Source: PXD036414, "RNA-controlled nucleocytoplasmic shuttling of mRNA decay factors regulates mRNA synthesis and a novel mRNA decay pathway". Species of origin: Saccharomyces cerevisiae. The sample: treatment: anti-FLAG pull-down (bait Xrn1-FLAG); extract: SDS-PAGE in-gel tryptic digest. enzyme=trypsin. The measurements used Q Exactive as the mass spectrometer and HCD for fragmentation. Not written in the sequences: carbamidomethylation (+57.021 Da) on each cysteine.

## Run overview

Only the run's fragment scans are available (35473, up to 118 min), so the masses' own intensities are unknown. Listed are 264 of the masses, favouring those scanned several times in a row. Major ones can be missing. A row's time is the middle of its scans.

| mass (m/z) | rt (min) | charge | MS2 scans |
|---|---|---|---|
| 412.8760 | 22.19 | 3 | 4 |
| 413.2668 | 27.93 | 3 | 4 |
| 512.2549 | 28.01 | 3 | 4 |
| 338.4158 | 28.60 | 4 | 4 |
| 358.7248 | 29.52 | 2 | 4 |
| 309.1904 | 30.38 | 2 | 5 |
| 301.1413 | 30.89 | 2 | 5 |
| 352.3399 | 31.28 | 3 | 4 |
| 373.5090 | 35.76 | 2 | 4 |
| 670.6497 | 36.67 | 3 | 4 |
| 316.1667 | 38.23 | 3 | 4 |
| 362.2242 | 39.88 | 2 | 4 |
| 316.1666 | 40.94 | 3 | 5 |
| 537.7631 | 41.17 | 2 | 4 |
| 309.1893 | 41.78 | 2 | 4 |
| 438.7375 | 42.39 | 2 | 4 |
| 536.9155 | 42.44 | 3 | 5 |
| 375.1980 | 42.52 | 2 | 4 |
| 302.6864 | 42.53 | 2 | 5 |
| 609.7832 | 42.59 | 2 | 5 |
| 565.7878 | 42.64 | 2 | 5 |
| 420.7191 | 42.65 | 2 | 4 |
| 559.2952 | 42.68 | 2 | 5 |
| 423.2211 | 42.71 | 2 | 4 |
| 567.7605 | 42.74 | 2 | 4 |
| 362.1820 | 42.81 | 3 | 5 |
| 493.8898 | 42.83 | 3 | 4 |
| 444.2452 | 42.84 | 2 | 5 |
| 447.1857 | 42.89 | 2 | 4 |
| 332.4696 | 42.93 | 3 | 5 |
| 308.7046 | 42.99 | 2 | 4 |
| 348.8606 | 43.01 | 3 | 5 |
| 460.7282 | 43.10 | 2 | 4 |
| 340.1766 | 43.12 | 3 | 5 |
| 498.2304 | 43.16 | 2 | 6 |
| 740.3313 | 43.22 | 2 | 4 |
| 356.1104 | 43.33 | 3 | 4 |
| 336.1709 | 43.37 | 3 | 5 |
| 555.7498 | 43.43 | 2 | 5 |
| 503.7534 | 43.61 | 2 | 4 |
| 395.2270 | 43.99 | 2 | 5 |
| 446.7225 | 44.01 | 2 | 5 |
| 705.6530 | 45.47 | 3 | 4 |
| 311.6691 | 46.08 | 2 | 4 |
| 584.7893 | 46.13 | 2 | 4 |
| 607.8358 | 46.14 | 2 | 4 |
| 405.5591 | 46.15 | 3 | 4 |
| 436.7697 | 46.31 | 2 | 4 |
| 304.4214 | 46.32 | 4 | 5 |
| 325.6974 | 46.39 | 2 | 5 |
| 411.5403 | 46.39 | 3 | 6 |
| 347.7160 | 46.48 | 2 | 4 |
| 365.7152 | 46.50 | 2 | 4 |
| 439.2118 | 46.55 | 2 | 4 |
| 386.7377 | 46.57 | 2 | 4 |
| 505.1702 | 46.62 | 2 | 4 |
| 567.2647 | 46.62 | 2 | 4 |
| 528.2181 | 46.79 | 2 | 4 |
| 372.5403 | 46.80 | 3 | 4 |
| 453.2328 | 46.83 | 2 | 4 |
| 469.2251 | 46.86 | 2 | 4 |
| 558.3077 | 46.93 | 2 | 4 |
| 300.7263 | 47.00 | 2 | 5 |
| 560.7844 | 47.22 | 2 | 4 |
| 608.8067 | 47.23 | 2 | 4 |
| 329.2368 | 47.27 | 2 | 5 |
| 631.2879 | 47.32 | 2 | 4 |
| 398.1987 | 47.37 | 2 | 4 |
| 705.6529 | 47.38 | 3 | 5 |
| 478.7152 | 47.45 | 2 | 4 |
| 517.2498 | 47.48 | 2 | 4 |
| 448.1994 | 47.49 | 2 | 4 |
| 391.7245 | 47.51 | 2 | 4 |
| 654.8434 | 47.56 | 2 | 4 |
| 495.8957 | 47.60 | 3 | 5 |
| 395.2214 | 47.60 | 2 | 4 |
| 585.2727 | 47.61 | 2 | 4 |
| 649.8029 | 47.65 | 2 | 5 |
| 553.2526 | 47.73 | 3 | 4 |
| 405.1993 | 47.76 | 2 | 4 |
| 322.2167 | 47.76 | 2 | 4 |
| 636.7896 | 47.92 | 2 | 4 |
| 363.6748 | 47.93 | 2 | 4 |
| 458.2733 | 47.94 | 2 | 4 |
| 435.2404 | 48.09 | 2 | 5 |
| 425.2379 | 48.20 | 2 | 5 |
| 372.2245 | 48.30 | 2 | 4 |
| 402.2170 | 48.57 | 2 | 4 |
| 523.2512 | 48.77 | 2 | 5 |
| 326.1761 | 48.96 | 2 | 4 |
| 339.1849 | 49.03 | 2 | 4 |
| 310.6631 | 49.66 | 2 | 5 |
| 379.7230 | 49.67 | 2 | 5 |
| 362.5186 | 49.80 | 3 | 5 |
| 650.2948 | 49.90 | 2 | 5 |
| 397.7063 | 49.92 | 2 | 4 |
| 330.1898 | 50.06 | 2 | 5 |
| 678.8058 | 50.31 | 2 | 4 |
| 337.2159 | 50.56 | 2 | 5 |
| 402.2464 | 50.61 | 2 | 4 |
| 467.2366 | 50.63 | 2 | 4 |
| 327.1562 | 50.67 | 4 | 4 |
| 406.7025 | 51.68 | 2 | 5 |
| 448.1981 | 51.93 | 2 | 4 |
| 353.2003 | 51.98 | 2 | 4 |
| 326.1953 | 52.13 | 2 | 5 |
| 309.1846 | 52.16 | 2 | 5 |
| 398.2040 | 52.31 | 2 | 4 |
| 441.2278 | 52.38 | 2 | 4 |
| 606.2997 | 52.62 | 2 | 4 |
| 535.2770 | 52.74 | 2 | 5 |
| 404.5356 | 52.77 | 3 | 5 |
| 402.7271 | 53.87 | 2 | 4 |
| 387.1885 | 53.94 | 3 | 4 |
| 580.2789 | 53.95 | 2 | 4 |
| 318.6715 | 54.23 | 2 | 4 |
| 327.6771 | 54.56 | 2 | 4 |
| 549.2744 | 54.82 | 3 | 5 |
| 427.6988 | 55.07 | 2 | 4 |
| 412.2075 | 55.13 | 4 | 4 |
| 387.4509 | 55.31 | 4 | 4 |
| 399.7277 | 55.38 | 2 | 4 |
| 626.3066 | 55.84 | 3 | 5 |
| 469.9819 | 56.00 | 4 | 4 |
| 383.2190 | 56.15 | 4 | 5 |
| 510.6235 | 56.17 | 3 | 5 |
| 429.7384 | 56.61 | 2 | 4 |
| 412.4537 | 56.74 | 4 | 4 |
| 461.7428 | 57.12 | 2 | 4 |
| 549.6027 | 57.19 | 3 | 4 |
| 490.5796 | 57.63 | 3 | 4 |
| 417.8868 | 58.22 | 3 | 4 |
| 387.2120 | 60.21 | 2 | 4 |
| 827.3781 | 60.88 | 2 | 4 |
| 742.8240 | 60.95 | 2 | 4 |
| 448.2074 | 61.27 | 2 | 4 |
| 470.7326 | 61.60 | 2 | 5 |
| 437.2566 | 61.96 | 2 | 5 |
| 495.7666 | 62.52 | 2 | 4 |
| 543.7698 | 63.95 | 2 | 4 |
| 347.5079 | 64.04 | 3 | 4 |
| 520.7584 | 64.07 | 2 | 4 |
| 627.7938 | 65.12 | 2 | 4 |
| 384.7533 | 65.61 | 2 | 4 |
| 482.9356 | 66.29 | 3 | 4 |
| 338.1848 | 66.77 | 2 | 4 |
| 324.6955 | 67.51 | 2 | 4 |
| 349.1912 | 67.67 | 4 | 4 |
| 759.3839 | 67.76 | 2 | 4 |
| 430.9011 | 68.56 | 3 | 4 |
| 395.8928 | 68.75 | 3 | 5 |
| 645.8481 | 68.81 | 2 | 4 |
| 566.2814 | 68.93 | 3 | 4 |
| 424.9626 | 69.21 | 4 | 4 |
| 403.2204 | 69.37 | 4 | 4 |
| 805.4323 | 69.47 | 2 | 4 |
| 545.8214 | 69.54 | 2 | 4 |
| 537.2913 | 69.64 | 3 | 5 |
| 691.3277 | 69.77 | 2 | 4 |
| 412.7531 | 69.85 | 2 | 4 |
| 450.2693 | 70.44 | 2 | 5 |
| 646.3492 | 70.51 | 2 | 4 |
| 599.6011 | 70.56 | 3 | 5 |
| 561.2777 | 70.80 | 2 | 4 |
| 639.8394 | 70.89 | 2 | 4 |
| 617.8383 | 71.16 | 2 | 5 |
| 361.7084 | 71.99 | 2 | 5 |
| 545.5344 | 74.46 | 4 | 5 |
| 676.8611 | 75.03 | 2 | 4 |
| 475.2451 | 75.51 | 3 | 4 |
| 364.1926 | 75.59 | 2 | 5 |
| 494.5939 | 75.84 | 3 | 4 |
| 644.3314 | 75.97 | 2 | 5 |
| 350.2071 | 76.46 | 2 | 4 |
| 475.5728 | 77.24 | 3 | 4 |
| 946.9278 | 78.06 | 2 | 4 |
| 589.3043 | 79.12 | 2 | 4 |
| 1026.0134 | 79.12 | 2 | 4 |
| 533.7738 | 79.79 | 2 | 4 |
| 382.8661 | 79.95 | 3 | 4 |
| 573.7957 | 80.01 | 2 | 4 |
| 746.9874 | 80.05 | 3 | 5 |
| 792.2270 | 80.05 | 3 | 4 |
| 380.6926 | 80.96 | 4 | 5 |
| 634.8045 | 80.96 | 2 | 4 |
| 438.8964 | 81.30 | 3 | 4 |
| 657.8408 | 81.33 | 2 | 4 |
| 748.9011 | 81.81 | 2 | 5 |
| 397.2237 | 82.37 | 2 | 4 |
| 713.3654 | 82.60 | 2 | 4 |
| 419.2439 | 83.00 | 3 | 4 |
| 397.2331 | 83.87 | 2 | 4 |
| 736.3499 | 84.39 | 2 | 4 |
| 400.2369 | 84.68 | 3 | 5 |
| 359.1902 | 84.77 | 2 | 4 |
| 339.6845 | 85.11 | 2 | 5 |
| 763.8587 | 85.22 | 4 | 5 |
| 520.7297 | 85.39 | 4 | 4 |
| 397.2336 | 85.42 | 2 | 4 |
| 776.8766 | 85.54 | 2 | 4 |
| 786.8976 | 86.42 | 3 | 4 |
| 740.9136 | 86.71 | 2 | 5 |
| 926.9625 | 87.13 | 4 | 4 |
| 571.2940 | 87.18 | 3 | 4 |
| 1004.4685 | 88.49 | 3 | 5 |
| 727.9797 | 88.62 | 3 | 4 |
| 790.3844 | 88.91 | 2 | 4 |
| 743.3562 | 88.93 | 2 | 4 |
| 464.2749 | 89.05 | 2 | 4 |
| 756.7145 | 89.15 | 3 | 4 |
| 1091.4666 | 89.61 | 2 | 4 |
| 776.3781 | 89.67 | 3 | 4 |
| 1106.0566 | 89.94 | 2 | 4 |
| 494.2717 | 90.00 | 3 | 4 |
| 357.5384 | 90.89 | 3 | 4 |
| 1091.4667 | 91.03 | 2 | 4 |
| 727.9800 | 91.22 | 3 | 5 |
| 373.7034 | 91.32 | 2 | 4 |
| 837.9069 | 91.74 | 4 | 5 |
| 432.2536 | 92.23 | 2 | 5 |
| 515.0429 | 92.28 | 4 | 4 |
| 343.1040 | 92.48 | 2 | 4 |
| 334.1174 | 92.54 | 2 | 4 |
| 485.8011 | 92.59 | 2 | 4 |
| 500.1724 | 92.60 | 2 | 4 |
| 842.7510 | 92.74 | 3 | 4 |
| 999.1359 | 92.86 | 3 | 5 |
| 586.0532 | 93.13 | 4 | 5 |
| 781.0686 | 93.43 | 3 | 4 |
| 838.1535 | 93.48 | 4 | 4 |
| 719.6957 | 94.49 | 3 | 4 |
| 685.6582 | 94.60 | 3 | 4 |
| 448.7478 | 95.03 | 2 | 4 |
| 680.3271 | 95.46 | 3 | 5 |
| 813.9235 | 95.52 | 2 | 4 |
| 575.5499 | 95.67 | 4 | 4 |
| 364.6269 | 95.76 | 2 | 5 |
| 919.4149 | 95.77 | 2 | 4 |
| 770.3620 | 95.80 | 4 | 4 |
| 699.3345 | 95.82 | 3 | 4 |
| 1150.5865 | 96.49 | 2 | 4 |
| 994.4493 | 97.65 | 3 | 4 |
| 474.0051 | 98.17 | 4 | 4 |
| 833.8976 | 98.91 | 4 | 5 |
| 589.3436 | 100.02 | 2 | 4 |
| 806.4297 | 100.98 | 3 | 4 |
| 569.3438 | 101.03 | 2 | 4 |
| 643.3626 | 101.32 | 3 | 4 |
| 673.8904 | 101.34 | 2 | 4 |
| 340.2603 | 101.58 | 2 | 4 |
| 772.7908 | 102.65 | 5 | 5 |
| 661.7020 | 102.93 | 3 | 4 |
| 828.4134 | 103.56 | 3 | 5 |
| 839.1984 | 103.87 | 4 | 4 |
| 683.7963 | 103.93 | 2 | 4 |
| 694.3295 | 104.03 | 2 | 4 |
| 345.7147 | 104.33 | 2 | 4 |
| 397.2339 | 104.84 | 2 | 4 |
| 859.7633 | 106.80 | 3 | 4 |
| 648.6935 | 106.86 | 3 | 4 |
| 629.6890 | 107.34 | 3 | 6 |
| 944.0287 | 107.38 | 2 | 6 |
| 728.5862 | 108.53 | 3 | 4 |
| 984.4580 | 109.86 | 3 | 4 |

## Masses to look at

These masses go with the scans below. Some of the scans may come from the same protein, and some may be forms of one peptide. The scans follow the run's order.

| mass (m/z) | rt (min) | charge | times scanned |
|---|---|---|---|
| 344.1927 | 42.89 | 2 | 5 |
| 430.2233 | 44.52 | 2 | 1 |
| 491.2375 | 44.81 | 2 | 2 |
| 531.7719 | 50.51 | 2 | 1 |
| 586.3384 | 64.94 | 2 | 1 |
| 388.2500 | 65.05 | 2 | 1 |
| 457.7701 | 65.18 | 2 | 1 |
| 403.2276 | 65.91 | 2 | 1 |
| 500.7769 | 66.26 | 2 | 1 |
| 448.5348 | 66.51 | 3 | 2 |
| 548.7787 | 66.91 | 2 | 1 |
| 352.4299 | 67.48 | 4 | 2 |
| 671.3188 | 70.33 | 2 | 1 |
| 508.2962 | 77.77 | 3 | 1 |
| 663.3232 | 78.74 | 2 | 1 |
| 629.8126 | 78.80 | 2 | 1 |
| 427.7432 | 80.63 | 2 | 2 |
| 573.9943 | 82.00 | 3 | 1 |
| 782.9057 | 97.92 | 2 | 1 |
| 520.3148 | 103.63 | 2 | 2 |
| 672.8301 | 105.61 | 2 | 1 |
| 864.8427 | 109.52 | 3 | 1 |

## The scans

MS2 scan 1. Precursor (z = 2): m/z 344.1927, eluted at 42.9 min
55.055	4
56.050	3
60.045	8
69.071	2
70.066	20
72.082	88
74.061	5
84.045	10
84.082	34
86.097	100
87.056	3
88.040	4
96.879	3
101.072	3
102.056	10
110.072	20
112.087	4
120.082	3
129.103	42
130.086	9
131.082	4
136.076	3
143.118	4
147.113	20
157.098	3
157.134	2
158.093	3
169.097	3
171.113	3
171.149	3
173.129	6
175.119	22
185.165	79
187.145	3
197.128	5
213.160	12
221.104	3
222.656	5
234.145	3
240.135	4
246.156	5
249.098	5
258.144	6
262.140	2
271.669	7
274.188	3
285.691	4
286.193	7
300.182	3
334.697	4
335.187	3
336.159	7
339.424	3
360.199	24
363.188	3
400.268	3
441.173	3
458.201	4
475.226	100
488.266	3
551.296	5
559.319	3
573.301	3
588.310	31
Match: not identified

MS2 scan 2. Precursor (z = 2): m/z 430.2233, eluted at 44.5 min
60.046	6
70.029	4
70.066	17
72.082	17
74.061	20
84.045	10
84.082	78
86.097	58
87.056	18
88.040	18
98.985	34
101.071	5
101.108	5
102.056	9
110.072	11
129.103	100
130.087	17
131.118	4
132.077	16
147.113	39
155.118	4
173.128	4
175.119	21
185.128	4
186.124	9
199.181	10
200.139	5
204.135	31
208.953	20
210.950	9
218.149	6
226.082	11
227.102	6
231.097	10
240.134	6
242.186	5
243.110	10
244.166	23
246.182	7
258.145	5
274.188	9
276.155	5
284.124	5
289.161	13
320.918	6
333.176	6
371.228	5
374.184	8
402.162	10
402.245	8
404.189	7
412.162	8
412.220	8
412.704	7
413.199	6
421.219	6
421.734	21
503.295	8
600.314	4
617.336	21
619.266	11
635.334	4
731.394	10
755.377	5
Match: NQNTINR
Conf.: high
Fragment matches:
74.061 imm. T
84.045 imm. Q-NH3
86.097 imm. L/I
87.056 a1
101.071 imm. Q
175.119 y1
226.082 b2-NH3
243.110 b2
289.161 y2
402.245 y3
421.219 p-H2O++
503.295 y4
600.314 y5-NH3
617.336 y5

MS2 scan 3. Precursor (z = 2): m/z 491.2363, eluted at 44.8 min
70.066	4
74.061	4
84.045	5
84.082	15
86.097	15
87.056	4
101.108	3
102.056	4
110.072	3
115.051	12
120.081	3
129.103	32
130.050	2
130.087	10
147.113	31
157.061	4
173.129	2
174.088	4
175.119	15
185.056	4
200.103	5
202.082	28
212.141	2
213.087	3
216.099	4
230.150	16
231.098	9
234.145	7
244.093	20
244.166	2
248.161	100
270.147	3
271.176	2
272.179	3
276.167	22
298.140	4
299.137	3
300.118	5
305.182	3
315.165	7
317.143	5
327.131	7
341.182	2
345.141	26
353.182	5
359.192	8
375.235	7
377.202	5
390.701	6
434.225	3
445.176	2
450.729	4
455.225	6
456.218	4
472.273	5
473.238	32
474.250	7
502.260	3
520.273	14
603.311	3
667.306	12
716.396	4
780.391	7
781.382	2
Match: SNLM(+15.99)SQASK
Conf.: high
Fragment matches:
84.045 imm. Q-NH3
84.082 imm. K-NH3
86.097 imm. L/I
87.056 imm. N
101.108 imm. K
129.103 y1-H2O
130.087 y1-NH3
147.113 y1
174.088 a2
185.056 b2-NH3
202.082 b2
234.145 y2
298.140 b3-NH3
305.182 y3
315.165 b3
390.701 y7++
445.176 b4-NH3
502.260 y5-H2O
520.273 y5
603.311 y6-CH4SO
667.306 y6
716.396 y7-CH4SO
780.391 y7

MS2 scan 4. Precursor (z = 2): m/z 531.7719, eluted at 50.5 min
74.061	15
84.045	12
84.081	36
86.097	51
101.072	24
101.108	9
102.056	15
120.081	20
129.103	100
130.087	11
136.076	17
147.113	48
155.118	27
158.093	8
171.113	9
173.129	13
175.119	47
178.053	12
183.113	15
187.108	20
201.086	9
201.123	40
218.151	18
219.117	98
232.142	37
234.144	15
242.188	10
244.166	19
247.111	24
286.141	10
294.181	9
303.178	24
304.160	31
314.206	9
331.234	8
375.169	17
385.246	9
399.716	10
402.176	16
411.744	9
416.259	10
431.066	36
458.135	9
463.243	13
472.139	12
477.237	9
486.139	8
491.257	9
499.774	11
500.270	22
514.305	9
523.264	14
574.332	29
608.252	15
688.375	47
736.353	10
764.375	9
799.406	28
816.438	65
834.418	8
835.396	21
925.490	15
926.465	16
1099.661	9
Match: M(+15.99)VQNGTIAGR
Conf.: high
Fragment matches:
74.061 imm. T
84.045 imm. Q-NH3
86.097 imm. L/I
101.072 imm. Q
158.093 y1-NH3
175.119 y1
183.113 b2-CH4SO
219.117 a2
232.142 y2
247.111 b2
303.178 y3
375.169 b3
399.716 y8-H2O++
416.259 y4
499.774 p-CH4SO++
523.264 p-NH3++
574.332 y6
688.375 y7
799.406 y8-NH3
816.438 y8

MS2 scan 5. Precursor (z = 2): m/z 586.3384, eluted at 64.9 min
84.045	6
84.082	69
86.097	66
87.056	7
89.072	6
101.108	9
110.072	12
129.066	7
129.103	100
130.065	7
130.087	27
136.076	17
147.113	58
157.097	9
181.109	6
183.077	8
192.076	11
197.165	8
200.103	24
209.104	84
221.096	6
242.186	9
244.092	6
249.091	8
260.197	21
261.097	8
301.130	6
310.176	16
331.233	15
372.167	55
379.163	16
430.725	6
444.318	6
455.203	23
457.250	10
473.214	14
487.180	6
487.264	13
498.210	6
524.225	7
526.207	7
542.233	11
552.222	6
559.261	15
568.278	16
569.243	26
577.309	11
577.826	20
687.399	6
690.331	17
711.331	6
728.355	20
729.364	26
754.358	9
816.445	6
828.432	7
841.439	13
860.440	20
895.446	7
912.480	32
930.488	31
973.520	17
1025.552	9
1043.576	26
Match: KLNENEIAIK
Conf.: high
Fragment matches:
84.045 imm. E-H2O
84.082 imm. K-NH3
86.097 imm. L/I
87.056 imm. N
101.108 a1
129.103 y1-H2O
130.087 y1-NH3
147.113 y1
242.186 b2
260.197 y2
331.233 y3
444.318 y4
487.180 int NENE
577.826 p-NH3++
687.399 y6
711.331 b6-NH3
728.355 b6
816.445 y7
841.439 b7
895.446 b8-NH3
912.480 b8
930.488 y8
1025.552 b9
1043.576 y9

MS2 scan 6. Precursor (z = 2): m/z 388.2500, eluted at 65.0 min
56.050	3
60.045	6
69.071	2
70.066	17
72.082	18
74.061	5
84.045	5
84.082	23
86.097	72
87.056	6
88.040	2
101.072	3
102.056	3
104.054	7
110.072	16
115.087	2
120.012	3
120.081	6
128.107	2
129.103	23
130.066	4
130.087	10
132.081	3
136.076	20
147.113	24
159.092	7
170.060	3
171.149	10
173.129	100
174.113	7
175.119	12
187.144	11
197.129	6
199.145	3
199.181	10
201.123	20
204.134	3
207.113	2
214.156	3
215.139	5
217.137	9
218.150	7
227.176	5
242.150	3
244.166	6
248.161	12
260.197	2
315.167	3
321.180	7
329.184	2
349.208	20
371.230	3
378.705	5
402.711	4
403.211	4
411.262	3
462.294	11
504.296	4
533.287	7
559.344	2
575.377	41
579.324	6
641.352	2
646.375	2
Match: SIIITTK
Conf.: fairly high
Fragment matches:
60.045 a1
74.061 imm. T
84.082 imm. K-NH3
86.097 imm. L/I
129.103 y1-H2O
130.087 y1-NH3
147.113 y1
173.129 a2
187.144 int IT-CO
197.129 int IT-H2O
199.181 int II-CO
201.123 b2
215.139 int IT
227.176 int II
248.161 y2
349.208 y3
462.294 y4
575.377 y5

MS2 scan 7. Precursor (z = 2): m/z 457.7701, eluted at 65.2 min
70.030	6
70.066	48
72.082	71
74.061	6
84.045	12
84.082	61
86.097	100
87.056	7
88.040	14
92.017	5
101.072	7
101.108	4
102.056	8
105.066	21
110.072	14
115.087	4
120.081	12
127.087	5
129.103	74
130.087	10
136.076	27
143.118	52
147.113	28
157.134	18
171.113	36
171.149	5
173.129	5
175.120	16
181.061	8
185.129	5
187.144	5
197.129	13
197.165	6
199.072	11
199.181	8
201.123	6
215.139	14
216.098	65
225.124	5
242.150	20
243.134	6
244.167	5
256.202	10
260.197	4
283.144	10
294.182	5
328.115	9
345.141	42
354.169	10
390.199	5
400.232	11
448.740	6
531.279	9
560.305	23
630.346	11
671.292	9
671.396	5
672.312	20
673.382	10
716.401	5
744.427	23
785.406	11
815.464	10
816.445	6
Match: VAAIGLNEK
Conf.: high
Fragment matches:
72.082 imm. V
84.045 imm. E-H2O
84.082 imm. K-NH3
86.097 imm. L/I
87.056 imm. N
101.108 imm. K
102.056 imm. E
129.103 y1-H2O
130.087 y1-NH3
143.118 a2
147.113 y1
171.113 b2
242.150 b3
390.199 y3
560.305 y5
744.427 y7
815.464 y8

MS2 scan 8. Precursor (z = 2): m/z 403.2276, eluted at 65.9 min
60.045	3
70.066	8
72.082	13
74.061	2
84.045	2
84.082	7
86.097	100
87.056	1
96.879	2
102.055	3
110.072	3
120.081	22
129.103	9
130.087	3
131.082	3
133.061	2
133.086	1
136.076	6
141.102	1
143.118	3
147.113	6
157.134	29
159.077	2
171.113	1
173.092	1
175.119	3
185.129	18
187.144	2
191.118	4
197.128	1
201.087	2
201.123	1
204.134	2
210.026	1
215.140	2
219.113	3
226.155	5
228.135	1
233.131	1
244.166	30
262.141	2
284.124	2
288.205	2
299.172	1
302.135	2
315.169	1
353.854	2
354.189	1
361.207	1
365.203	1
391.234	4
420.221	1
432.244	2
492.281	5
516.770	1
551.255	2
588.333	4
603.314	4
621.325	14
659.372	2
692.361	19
Match: LAETFPK
Conf.: high
Fragment matches:
70.066 imm. P
74.061 imm. T
84.045 imm. E-H2O
84.082 imm. K-NH3
86.097 imm. L/I
102.055 imm. E
120.081 imm. F
129.103 y1-H2O
130.087 y1-NH3
147.113 y1
157.134 a2
173.092 int AE-CO
185.129 b2
201.087 int AE
226.155 y2-H2O
244.166 y2
284.124 int AET-H2O
302.135 int AET
391.234 y3
492.281 y4
603.314 y5-H2O
621.325 y5
692.361 y6

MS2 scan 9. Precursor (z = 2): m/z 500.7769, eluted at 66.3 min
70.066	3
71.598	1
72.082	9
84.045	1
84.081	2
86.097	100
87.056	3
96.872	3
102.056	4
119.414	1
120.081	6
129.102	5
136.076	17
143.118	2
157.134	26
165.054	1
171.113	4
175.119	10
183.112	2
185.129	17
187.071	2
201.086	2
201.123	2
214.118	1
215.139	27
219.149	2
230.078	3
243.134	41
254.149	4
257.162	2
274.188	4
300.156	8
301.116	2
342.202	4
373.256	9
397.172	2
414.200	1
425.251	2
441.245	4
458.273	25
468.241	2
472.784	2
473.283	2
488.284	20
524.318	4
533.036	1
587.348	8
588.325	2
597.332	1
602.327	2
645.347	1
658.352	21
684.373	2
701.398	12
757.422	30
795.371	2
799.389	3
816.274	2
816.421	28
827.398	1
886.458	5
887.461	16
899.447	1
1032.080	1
Match: LADNVDVVR
Conf.: high
Fragment matches:
72.082 imm. V
86.097 imm. L/I
87.056 imm. N
157.134 a2
175.119 y1
185.129 b2
187.071 int AD
214.118 int NV
230.078 int DN
257.162 y2-NH3
274.188 y2
300.156 b3
301.116 int ADN
373.256 y3
397.172 b4-NH3
414.200 b4
488.284 y4
587.348 y5
684.373 y6-NH3
701.398 y6
799.389 y7-NH3
816.421 y7
887.461 y8

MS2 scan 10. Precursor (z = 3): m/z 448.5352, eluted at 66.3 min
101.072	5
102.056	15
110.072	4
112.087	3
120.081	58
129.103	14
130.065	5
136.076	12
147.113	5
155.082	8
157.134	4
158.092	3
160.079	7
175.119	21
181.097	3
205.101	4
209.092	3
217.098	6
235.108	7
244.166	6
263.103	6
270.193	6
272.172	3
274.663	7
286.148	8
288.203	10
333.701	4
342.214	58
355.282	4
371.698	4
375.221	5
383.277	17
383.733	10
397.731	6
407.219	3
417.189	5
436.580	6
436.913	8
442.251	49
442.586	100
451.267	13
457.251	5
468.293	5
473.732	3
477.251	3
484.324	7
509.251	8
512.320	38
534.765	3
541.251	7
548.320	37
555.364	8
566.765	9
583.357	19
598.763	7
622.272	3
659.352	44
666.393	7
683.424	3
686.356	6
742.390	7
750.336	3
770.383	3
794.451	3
Match: FDALM(+15.99)QHM(+15.99)YR
Conf.: high
Fragment matches:
101.072 imm. Q
110.072 imm. H
112.087 imm. R-NH3
120.081 imm. F
136.076 imm. Y
158.092 y1-NH3
175.119 y1
235.108 a2
263.103 b2
509.251 y8-CH4SO++
541.251 y8++
566.765 y9-CH4SO++
598.763 y9++
622.272 y4
750.336 y5

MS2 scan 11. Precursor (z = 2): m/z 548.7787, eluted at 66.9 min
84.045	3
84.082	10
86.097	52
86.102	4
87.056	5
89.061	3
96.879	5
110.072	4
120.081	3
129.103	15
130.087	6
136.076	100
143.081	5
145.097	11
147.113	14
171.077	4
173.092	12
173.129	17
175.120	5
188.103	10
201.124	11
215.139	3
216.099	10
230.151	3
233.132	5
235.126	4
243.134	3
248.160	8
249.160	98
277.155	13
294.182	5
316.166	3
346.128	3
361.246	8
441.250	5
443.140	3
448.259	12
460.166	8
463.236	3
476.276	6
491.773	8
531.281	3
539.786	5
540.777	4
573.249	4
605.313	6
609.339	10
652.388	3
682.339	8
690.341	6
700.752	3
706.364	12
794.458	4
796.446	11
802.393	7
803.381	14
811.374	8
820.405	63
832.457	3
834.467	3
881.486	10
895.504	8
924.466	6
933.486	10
Match: YINTEDITK
Conf.: high
Fragment matches:
84.045 imm. E-H2O
84.082 imm. K-NH3
86.097 imm. L/I
87.056 imm. N
129.103 y1-H2O
130.087 y1-NH3
136.076 imm. Y
147.113 y1
188.103 int NT-CO
215.139 int IT
216.099 int NT
230.151 y2-H2O
248.160 y2
249.160 a2
277.155 b2
346.128 int TED
361.246 y3
460.166 int NTED
476.276 y4
605.313 y5
706.364 y6
802.393 y7-H2O
803.381 y7-NH3
820.405 y7
933.486 y8

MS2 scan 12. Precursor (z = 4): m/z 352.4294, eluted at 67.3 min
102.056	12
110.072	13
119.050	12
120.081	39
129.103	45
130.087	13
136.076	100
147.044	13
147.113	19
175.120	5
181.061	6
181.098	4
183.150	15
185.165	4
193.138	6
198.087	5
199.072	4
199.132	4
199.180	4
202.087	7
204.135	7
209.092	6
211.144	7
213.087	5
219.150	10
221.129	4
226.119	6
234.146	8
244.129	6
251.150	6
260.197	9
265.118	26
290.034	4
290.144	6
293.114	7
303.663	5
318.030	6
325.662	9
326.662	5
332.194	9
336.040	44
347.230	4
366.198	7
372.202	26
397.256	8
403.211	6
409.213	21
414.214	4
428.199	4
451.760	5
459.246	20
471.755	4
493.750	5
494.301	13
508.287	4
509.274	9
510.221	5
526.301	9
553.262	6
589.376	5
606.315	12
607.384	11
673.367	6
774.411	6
Match: YEPDKTFEHLK
Conf.: high
Fragment matches:
102.056 imm. E
110.072 imm. H
120.081 imm. F
129.103 y1-H2O
130.087 y1-NH3
136.076 imm. Y
147.113 y1
199.132 y3++
213.087 int PD
244.129 int DK
251.150 int HL
260.197 y2
265.118 a2
293.114 b2
372.202 y9+++
397.256 y3
451.760 y7++
508.287 y4-H2O
509.274 y8++
526.301 y4
673.367 y5
774.411 y6

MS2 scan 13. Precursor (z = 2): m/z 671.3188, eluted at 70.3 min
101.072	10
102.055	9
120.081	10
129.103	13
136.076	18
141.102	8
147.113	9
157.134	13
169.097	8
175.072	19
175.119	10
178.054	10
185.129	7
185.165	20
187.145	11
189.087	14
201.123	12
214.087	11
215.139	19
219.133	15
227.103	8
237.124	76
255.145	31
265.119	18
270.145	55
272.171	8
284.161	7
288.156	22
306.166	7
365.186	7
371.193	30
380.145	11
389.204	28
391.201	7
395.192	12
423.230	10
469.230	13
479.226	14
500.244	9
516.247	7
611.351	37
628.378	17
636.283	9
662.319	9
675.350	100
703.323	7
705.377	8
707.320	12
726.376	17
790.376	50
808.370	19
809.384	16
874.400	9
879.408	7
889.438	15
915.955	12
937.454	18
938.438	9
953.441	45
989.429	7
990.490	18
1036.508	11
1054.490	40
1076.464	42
Match: SSLTYDPVNM(+15.99)AK
Conf.: fairly high
Fragment matches:
129.103 y1-H2O
136.076 imm. Y
147.113 y1
175.072 b2
201.123 y2-NH3
270.145 b3-H2O
288.156 b3
365.186 y3
371.193 b4-H2O
380.145 int TYD
389.204 b4
479.226 y4
611.351 y6-CH4SO
662.319 p-H2O++
675.350 y6
726.376 y7-CH4SO
790.376 y7
889.438 y8-CH4SO
953.441 y8
990.490 y9-CH4SO
1054.490 y9

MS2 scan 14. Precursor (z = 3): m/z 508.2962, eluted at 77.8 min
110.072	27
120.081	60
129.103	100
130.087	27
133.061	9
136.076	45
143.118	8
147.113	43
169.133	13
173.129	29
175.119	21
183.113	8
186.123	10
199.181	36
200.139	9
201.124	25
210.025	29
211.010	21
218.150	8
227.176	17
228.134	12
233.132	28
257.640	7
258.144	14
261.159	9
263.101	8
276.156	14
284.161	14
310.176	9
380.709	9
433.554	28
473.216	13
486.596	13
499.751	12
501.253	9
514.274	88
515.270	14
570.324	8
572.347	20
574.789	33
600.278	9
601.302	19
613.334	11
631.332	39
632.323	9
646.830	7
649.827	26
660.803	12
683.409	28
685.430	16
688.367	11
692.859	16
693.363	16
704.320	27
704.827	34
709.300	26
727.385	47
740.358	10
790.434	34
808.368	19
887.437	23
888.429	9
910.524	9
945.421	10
Match: LKDVNLINVPNQR
Conf.: high
Fragment matches:
175.119 y1
257.640 y4++
514.274 y4
570.324 b5
683.409 b6
727.385 y6

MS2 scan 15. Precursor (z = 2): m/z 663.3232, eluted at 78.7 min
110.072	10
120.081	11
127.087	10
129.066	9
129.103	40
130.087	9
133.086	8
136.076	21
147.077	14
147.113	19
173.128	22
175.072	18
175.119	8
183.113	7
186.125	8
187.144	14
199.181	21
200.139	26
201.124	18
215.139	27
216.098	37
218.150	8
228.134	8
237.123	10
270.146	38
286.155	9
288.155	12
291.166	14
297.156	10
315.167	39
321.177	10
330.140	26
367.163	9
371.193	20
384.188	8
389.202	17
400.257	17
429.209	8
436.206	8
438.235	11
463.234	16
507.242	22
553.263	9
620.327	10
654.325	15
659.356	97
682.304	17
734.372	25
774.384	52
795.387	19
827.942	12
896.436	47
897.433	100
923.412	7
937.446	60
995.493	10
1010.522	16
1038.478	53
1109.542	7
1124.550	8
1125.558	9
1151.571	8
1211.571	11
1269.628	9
Relative to scan 13, this peptide measures about 15.99 Da lighter. The peaks in common include scan 13's b2, b3, b4 and y1. Moved by the same mass: that scan's y4 to 463.234, y6 to 659.356, y7 to 774.384, y8 to 937.446.
Match: SSLTYDPVNMAK
Conf.: high
Fragment matches:
129.103 y1-H2O
130.087 y1-NH3
136.076 imm. Y
147.077 a2
147.113 y1
175.072 b2
200.139 y2-H2O
201.124 y2-NH3
218.150 y2
270.146 b3-H2O
288.155 b3
371.193 b4-H2O
389.202 b4
463.234 y4
654.325 p-H2O++
659.356 y6
774.384 y7
937.446 y8
1151.571 y10
Probably mixed in: LSNIYNIADSSK (2+, m/z 662.84): b3 315.167, y3 321.177, y4 436.206, y5 507.242, y6 620.327, y7 734.372, y8 897.433, y9 1010.522

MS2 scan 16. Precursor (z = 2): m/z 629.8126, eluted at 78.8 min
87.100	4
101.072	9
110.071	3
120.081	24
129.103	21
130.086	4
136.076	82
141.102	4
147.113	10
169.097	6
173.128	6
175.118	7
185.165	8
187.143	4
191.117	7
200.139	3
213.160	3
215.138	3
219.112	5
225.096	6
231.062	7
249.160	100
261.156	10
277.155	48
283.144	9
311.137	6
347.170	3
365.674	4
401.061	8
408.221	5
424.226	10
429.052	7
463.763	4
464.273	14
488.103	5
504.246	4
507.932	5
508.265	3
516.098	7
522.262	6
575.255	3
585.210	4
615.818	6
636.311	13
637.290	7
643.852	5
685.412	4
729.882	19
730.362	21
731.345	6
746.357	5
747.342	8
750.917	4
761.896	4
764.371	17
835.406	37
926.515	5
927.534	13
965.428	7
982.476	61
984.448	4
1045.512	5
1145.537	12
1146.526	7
Match: IYFAQNNFNK
Conf.: high
Fragment matches:
101.072 imm. Q
120.081 imm. F
129.103 y1-H2O
130.086 y1-NH3
136.076 imm. Y
147.113 y1
191.117 int FA-CO
219.112 int FA
249.160 a2
261.156 y2
277.155 b2
283.144 int YF-CO
311.137 int YF
347.170 int FAQ
408.221 y3
424.226 b3
522.262 y4
636.311 y5
747.342 y6-NH3
764.371 y6
835.406 y7
982.476 y8
1145.537 y9

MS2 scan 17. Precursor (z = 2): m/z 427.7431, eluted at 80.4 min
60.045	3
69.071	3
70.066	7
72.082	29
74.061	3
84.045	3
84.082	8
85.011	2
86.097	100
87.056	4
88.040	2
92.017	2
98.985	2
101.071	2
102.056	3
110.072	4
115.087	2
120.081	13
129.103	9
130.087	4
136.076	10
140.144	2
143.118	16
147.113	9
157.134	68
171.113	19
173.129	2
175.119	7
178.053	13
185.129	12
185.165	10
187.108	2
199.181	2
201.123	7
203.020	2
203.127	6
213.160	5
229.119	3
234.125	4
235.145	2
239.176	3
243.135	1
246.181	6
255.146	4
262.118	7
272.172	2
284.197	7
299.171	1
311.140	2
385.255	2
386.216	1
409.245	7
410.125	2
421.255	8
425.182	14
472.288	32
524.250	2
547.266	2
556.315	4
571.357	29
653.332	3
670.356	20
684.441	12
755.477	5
Match: AINFYVK
Conf.: high
Fragment matches:
72.082 imm. V
84.082 imm. K-NH3
86.097 imm. L/I
87.056 imm. N
120.081 imm. F
129.103 y1-H2O
130.087 y1-NH3
136.076 imm. Y
147.113 y1
157.134 a2
185.129 b2
234.125 int NF-CO
246.181 y2
262.118 int NF
299.171 b3
311.140 int FY
409.245 y3
425.182 int NFY
524.250 int NFYV
556.315 y4
653.332 y5-NH3
670.356 y5

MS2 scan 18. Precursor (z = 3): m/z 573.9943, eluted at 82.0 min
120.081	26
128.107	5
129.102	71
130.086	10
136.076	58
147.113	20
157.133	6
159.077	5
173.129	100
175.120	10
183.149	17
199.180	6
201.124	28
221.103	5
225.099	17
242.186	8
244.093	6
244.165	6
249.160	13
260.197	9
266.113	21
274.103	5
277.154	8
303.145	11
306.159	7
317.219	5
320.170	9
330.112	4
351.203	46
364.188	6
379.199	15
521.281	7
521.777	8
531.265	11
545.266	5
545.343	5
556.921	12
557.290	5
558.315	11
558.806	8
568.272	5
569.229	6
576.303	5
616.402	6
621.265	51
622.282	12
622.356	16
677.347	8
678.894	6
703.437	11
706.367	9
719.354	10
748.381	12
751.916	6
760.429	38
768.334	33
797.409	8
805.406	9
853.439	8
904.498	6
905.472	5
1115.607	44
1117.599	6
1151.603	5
Match: SLYLKPNNSSATALLK
Conf.: high
Fragment matches:
129.102 y1-H2O
130.086 y1-NH3
136.076 imm. Y
147.113 y1
173.129 a2
201.124 b2
242.186 y2-H2O
260.197 y2
364.188 b3
558.315 y11++
616.402 y6
622.356 y12++
678.894 y13++
703.437 y7
751.916 y14-NH3++
760.429 y14++
904.498 y9
1115.607 y11

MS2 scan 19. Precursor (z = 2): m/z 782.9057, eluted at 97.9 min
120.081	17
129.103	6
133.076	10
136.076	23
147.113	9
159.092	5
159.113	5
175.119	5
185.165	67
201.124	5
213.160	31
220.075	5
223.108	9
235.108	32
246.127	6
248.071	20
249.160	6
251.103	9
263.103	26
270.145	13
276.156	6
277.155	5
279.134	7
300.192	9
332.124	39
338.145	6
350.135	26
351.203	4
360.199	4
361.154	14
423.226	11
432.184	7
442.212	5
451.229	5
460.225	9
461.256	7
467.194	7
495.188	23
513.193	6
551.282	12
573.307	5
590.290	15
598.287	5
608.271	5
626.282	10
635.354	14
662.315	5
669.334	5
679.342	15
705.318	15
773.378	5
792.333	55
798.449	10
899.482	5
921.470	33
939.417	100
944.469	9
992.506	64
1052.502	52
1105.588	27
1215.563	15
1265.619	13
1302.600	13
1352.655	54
Match: VISCLAELQQFEK
Conf.: high
Fragment matches:
120.081 imm. F
129.103 y1-H2O
147.113 y1
185.165 a2
213.160 b2
276.156 y2
300.192 b3
361.154 int ISC
423.226 y3
442.212 b4-H2O
460.225 b4
551.282 y4
573.307 b5
662.315 y5-NH3
679.342 y5
921.470 y7
992.506 y8
1105.588 y9
1265.619 y10
1352.655 y11

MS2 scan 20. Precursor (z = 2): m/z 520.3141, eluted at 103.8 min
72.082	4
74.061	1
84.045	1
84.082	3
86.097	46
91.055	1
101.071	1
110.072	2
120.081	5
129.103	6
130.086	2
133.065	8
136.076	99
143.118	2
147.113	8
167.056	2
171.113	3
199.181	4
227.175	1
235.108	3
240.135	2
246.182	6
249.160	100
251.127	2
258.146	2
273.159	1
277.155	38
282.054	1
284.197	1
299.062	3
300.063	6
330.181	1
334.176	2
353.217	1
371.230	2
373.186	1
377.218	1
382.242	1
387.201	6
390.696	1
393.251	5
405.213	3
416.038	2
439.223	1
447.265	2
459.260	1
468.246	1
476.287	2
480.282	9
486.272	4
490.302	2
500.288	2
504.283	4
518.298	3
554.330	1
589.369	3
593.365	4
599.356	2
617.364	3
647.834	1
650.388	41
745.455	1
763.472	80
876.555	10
Match: YLLGLSFVK
Conf.: high
Fragment matches:
72.082 imm. V
84.082 imm. K-NH3
86.097 imm. L/I
120.081 imm. F
129.103 y1-H2O
130.086 y1-NH3
136.076 imm. Y
143.118 int LG-CO
147.113 y1
171.113 int LG
199.181 int LL-CO
227.175 int LL
235.108 int SF
240.135 int GLS-H2O
246.182 y2
249.160 a2
258.146 int GLS
277.155 b2
284.197 int LLG
334.176 int SFV
371.230 int LGLS
382.242 y7++
393.251 y3
405.213 int GLSF
447.265 b4
480.282 y4
593.365 y5
650.388 y6
745.455 y7-H2O
763.472 y7
876.555 y8

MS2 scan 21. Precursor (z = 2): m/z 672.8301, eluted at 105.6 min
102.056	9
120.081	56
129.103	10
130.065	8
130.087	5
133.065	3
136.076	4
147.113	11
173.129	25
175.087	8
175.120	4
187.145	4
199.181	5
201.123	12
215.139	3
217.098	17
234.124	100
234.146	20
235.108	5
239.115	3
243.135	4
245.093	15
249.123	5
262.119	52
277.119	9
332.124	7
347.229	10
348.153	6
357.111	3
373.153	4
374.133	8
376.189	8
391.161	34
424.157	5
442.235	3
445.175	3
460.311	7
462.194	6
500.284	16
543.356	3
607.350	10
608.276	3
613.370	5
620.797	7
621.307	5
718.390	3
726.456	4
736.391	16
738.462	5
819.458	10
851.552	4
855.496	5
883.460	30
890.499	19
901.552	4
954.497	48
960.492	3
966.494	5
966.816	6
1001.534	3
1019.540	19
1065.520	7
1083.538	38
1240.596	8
Match: NFEAFEM(+15.99)LLSK
Conf.: high
Fragment matches:
102.056 imm. E
120.081 imm. F
129.103 y1-H2O
130.087 y1-NH3
147.113 y1
173.129 int LS-CO
201.123 int LS
234.124 a2
234.146 y2
245.093 b2-NH3
249.123 int FE-CO
262.119 b2
277.119 int FE
347.229 y3
348.153 int FEA
373.153 b3-H2O
374.133 b3-NH3
391.161 b3
424.157 int FEM(+15.99)
442.235 y7++
445.175 b4-NH3
460.311 y4
462.194 b4
607.350 y5
736.391 y6
819.458 y7-CH4SO
883.460 y7
890.499 y8-CH4SO
954.497 y8
1019.540 y9-CH4SO
1065.520 y9-H2O
1083.538 y9

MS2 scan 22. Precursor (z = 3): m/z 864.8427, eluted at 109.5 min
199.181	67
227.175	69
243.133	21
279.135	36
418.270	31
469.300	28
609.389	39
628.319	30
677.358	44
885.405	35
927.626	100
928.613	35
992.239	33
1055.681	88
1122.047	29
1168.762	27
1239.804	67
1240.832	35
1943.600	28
Match: IILEPSPFNENVALQGLLLLSAIK
Conf.: fairly high
Fragment matches:
199.181 a2
227.175 b2
243.133 int LE
418.270 y4
469.300 b4
927.626 y9
1055.681 y10
1168.762 y11
1239.804 y12

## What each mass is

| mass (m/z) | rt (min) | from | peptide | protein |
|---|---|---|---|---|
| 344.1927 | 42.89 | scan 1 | not assigned | - |
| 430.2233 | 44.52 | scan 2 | NQNTINR | CHC1 |
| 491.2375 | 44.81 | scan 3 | SNLM(+15.99)SQASK | CDC16 |
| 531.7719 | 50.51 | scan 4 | M(+15.99)VQNGTIAGR | RVB2 |
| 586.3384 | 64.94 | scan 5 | KLNENEIAIK | CDC16 |
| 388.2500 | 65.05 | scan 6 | SIIITTK | RVB2 (or a close relative) |
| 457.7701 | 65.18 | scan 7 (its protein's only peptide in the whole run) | VAAIGLNEK | DPH6 (rests on one peptide) |
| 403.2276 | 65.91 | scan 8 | LAETFPK | CDC16 (or a close relative) |
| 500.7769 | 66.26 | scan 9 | LADNVDVVR | CDC16 |
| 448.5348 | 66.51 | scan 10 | FDALM(+15.99)QHM(+15.99)YR | CDC16 |
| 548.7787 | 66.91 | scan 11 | YINTEDITK | CDC16 |
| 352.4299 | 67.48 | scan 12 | YEPDKTFEHLK | CHC1 |
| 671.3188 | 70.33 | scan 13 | SSLTYDPVNM(+15.99)AK | CDC16 |
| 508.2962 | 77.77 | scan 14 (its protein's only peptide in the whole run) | LKDVNLINVPNQR | EAF1 (rests on one peptide) |
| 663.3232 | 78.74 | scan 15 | SSLTYDPVNMAK | CDC16 |
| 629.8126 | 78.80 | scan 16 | IYFAQNNFNK | CDC16 |
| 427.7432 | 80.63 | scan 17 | AINFYVK | CHC1 |
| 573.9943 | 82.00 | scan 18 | SLYLKPNNSSATALLK | CDC16 |
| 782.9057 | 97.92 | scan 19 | VISCLAELQQFEK | CHC1 |
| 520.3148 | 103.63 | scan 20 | YLLGLSFVK | CDC16 |
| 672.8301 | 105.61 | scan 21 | NFEAFEM(+15.99)LLSK | CDC16 |
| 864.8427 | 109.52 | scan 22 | IILEPSPFNENVALQGLLLLSAIK | CHC1 |

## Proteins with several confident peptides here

- Scans 2, 12, 17, 19 and 22: 5 peptides of Clathrin heavy chain (CHC1, P22137). These scans cover residues 398-404, 492-504, 1017-1040, 1333-1343 and 1413-1419 of its 1653 residues.
- Scans 3, 5, 8, 9, 10, 11, 13, 15, 16, 18, 20 and 21: 11 peptides of Anaphase-promoting complex subunit CDC16 (CDC16, P09798). These scans cover residues 238-247, 300-308, 368-377, 392-402, 440-448, 459-467, 523-529, 686-695, 734-749, 770-778 and 788-799 of its 840 residues. 1 of the peptides could also come from a close relative.
- Scans 4 and 6: 2 peptides of RuvB-like protein 2 (RVB2, Q12464). These scans cover residues 60-69 and 351-357 of its 471 residues. 1 of the peptides could also come from a close relative.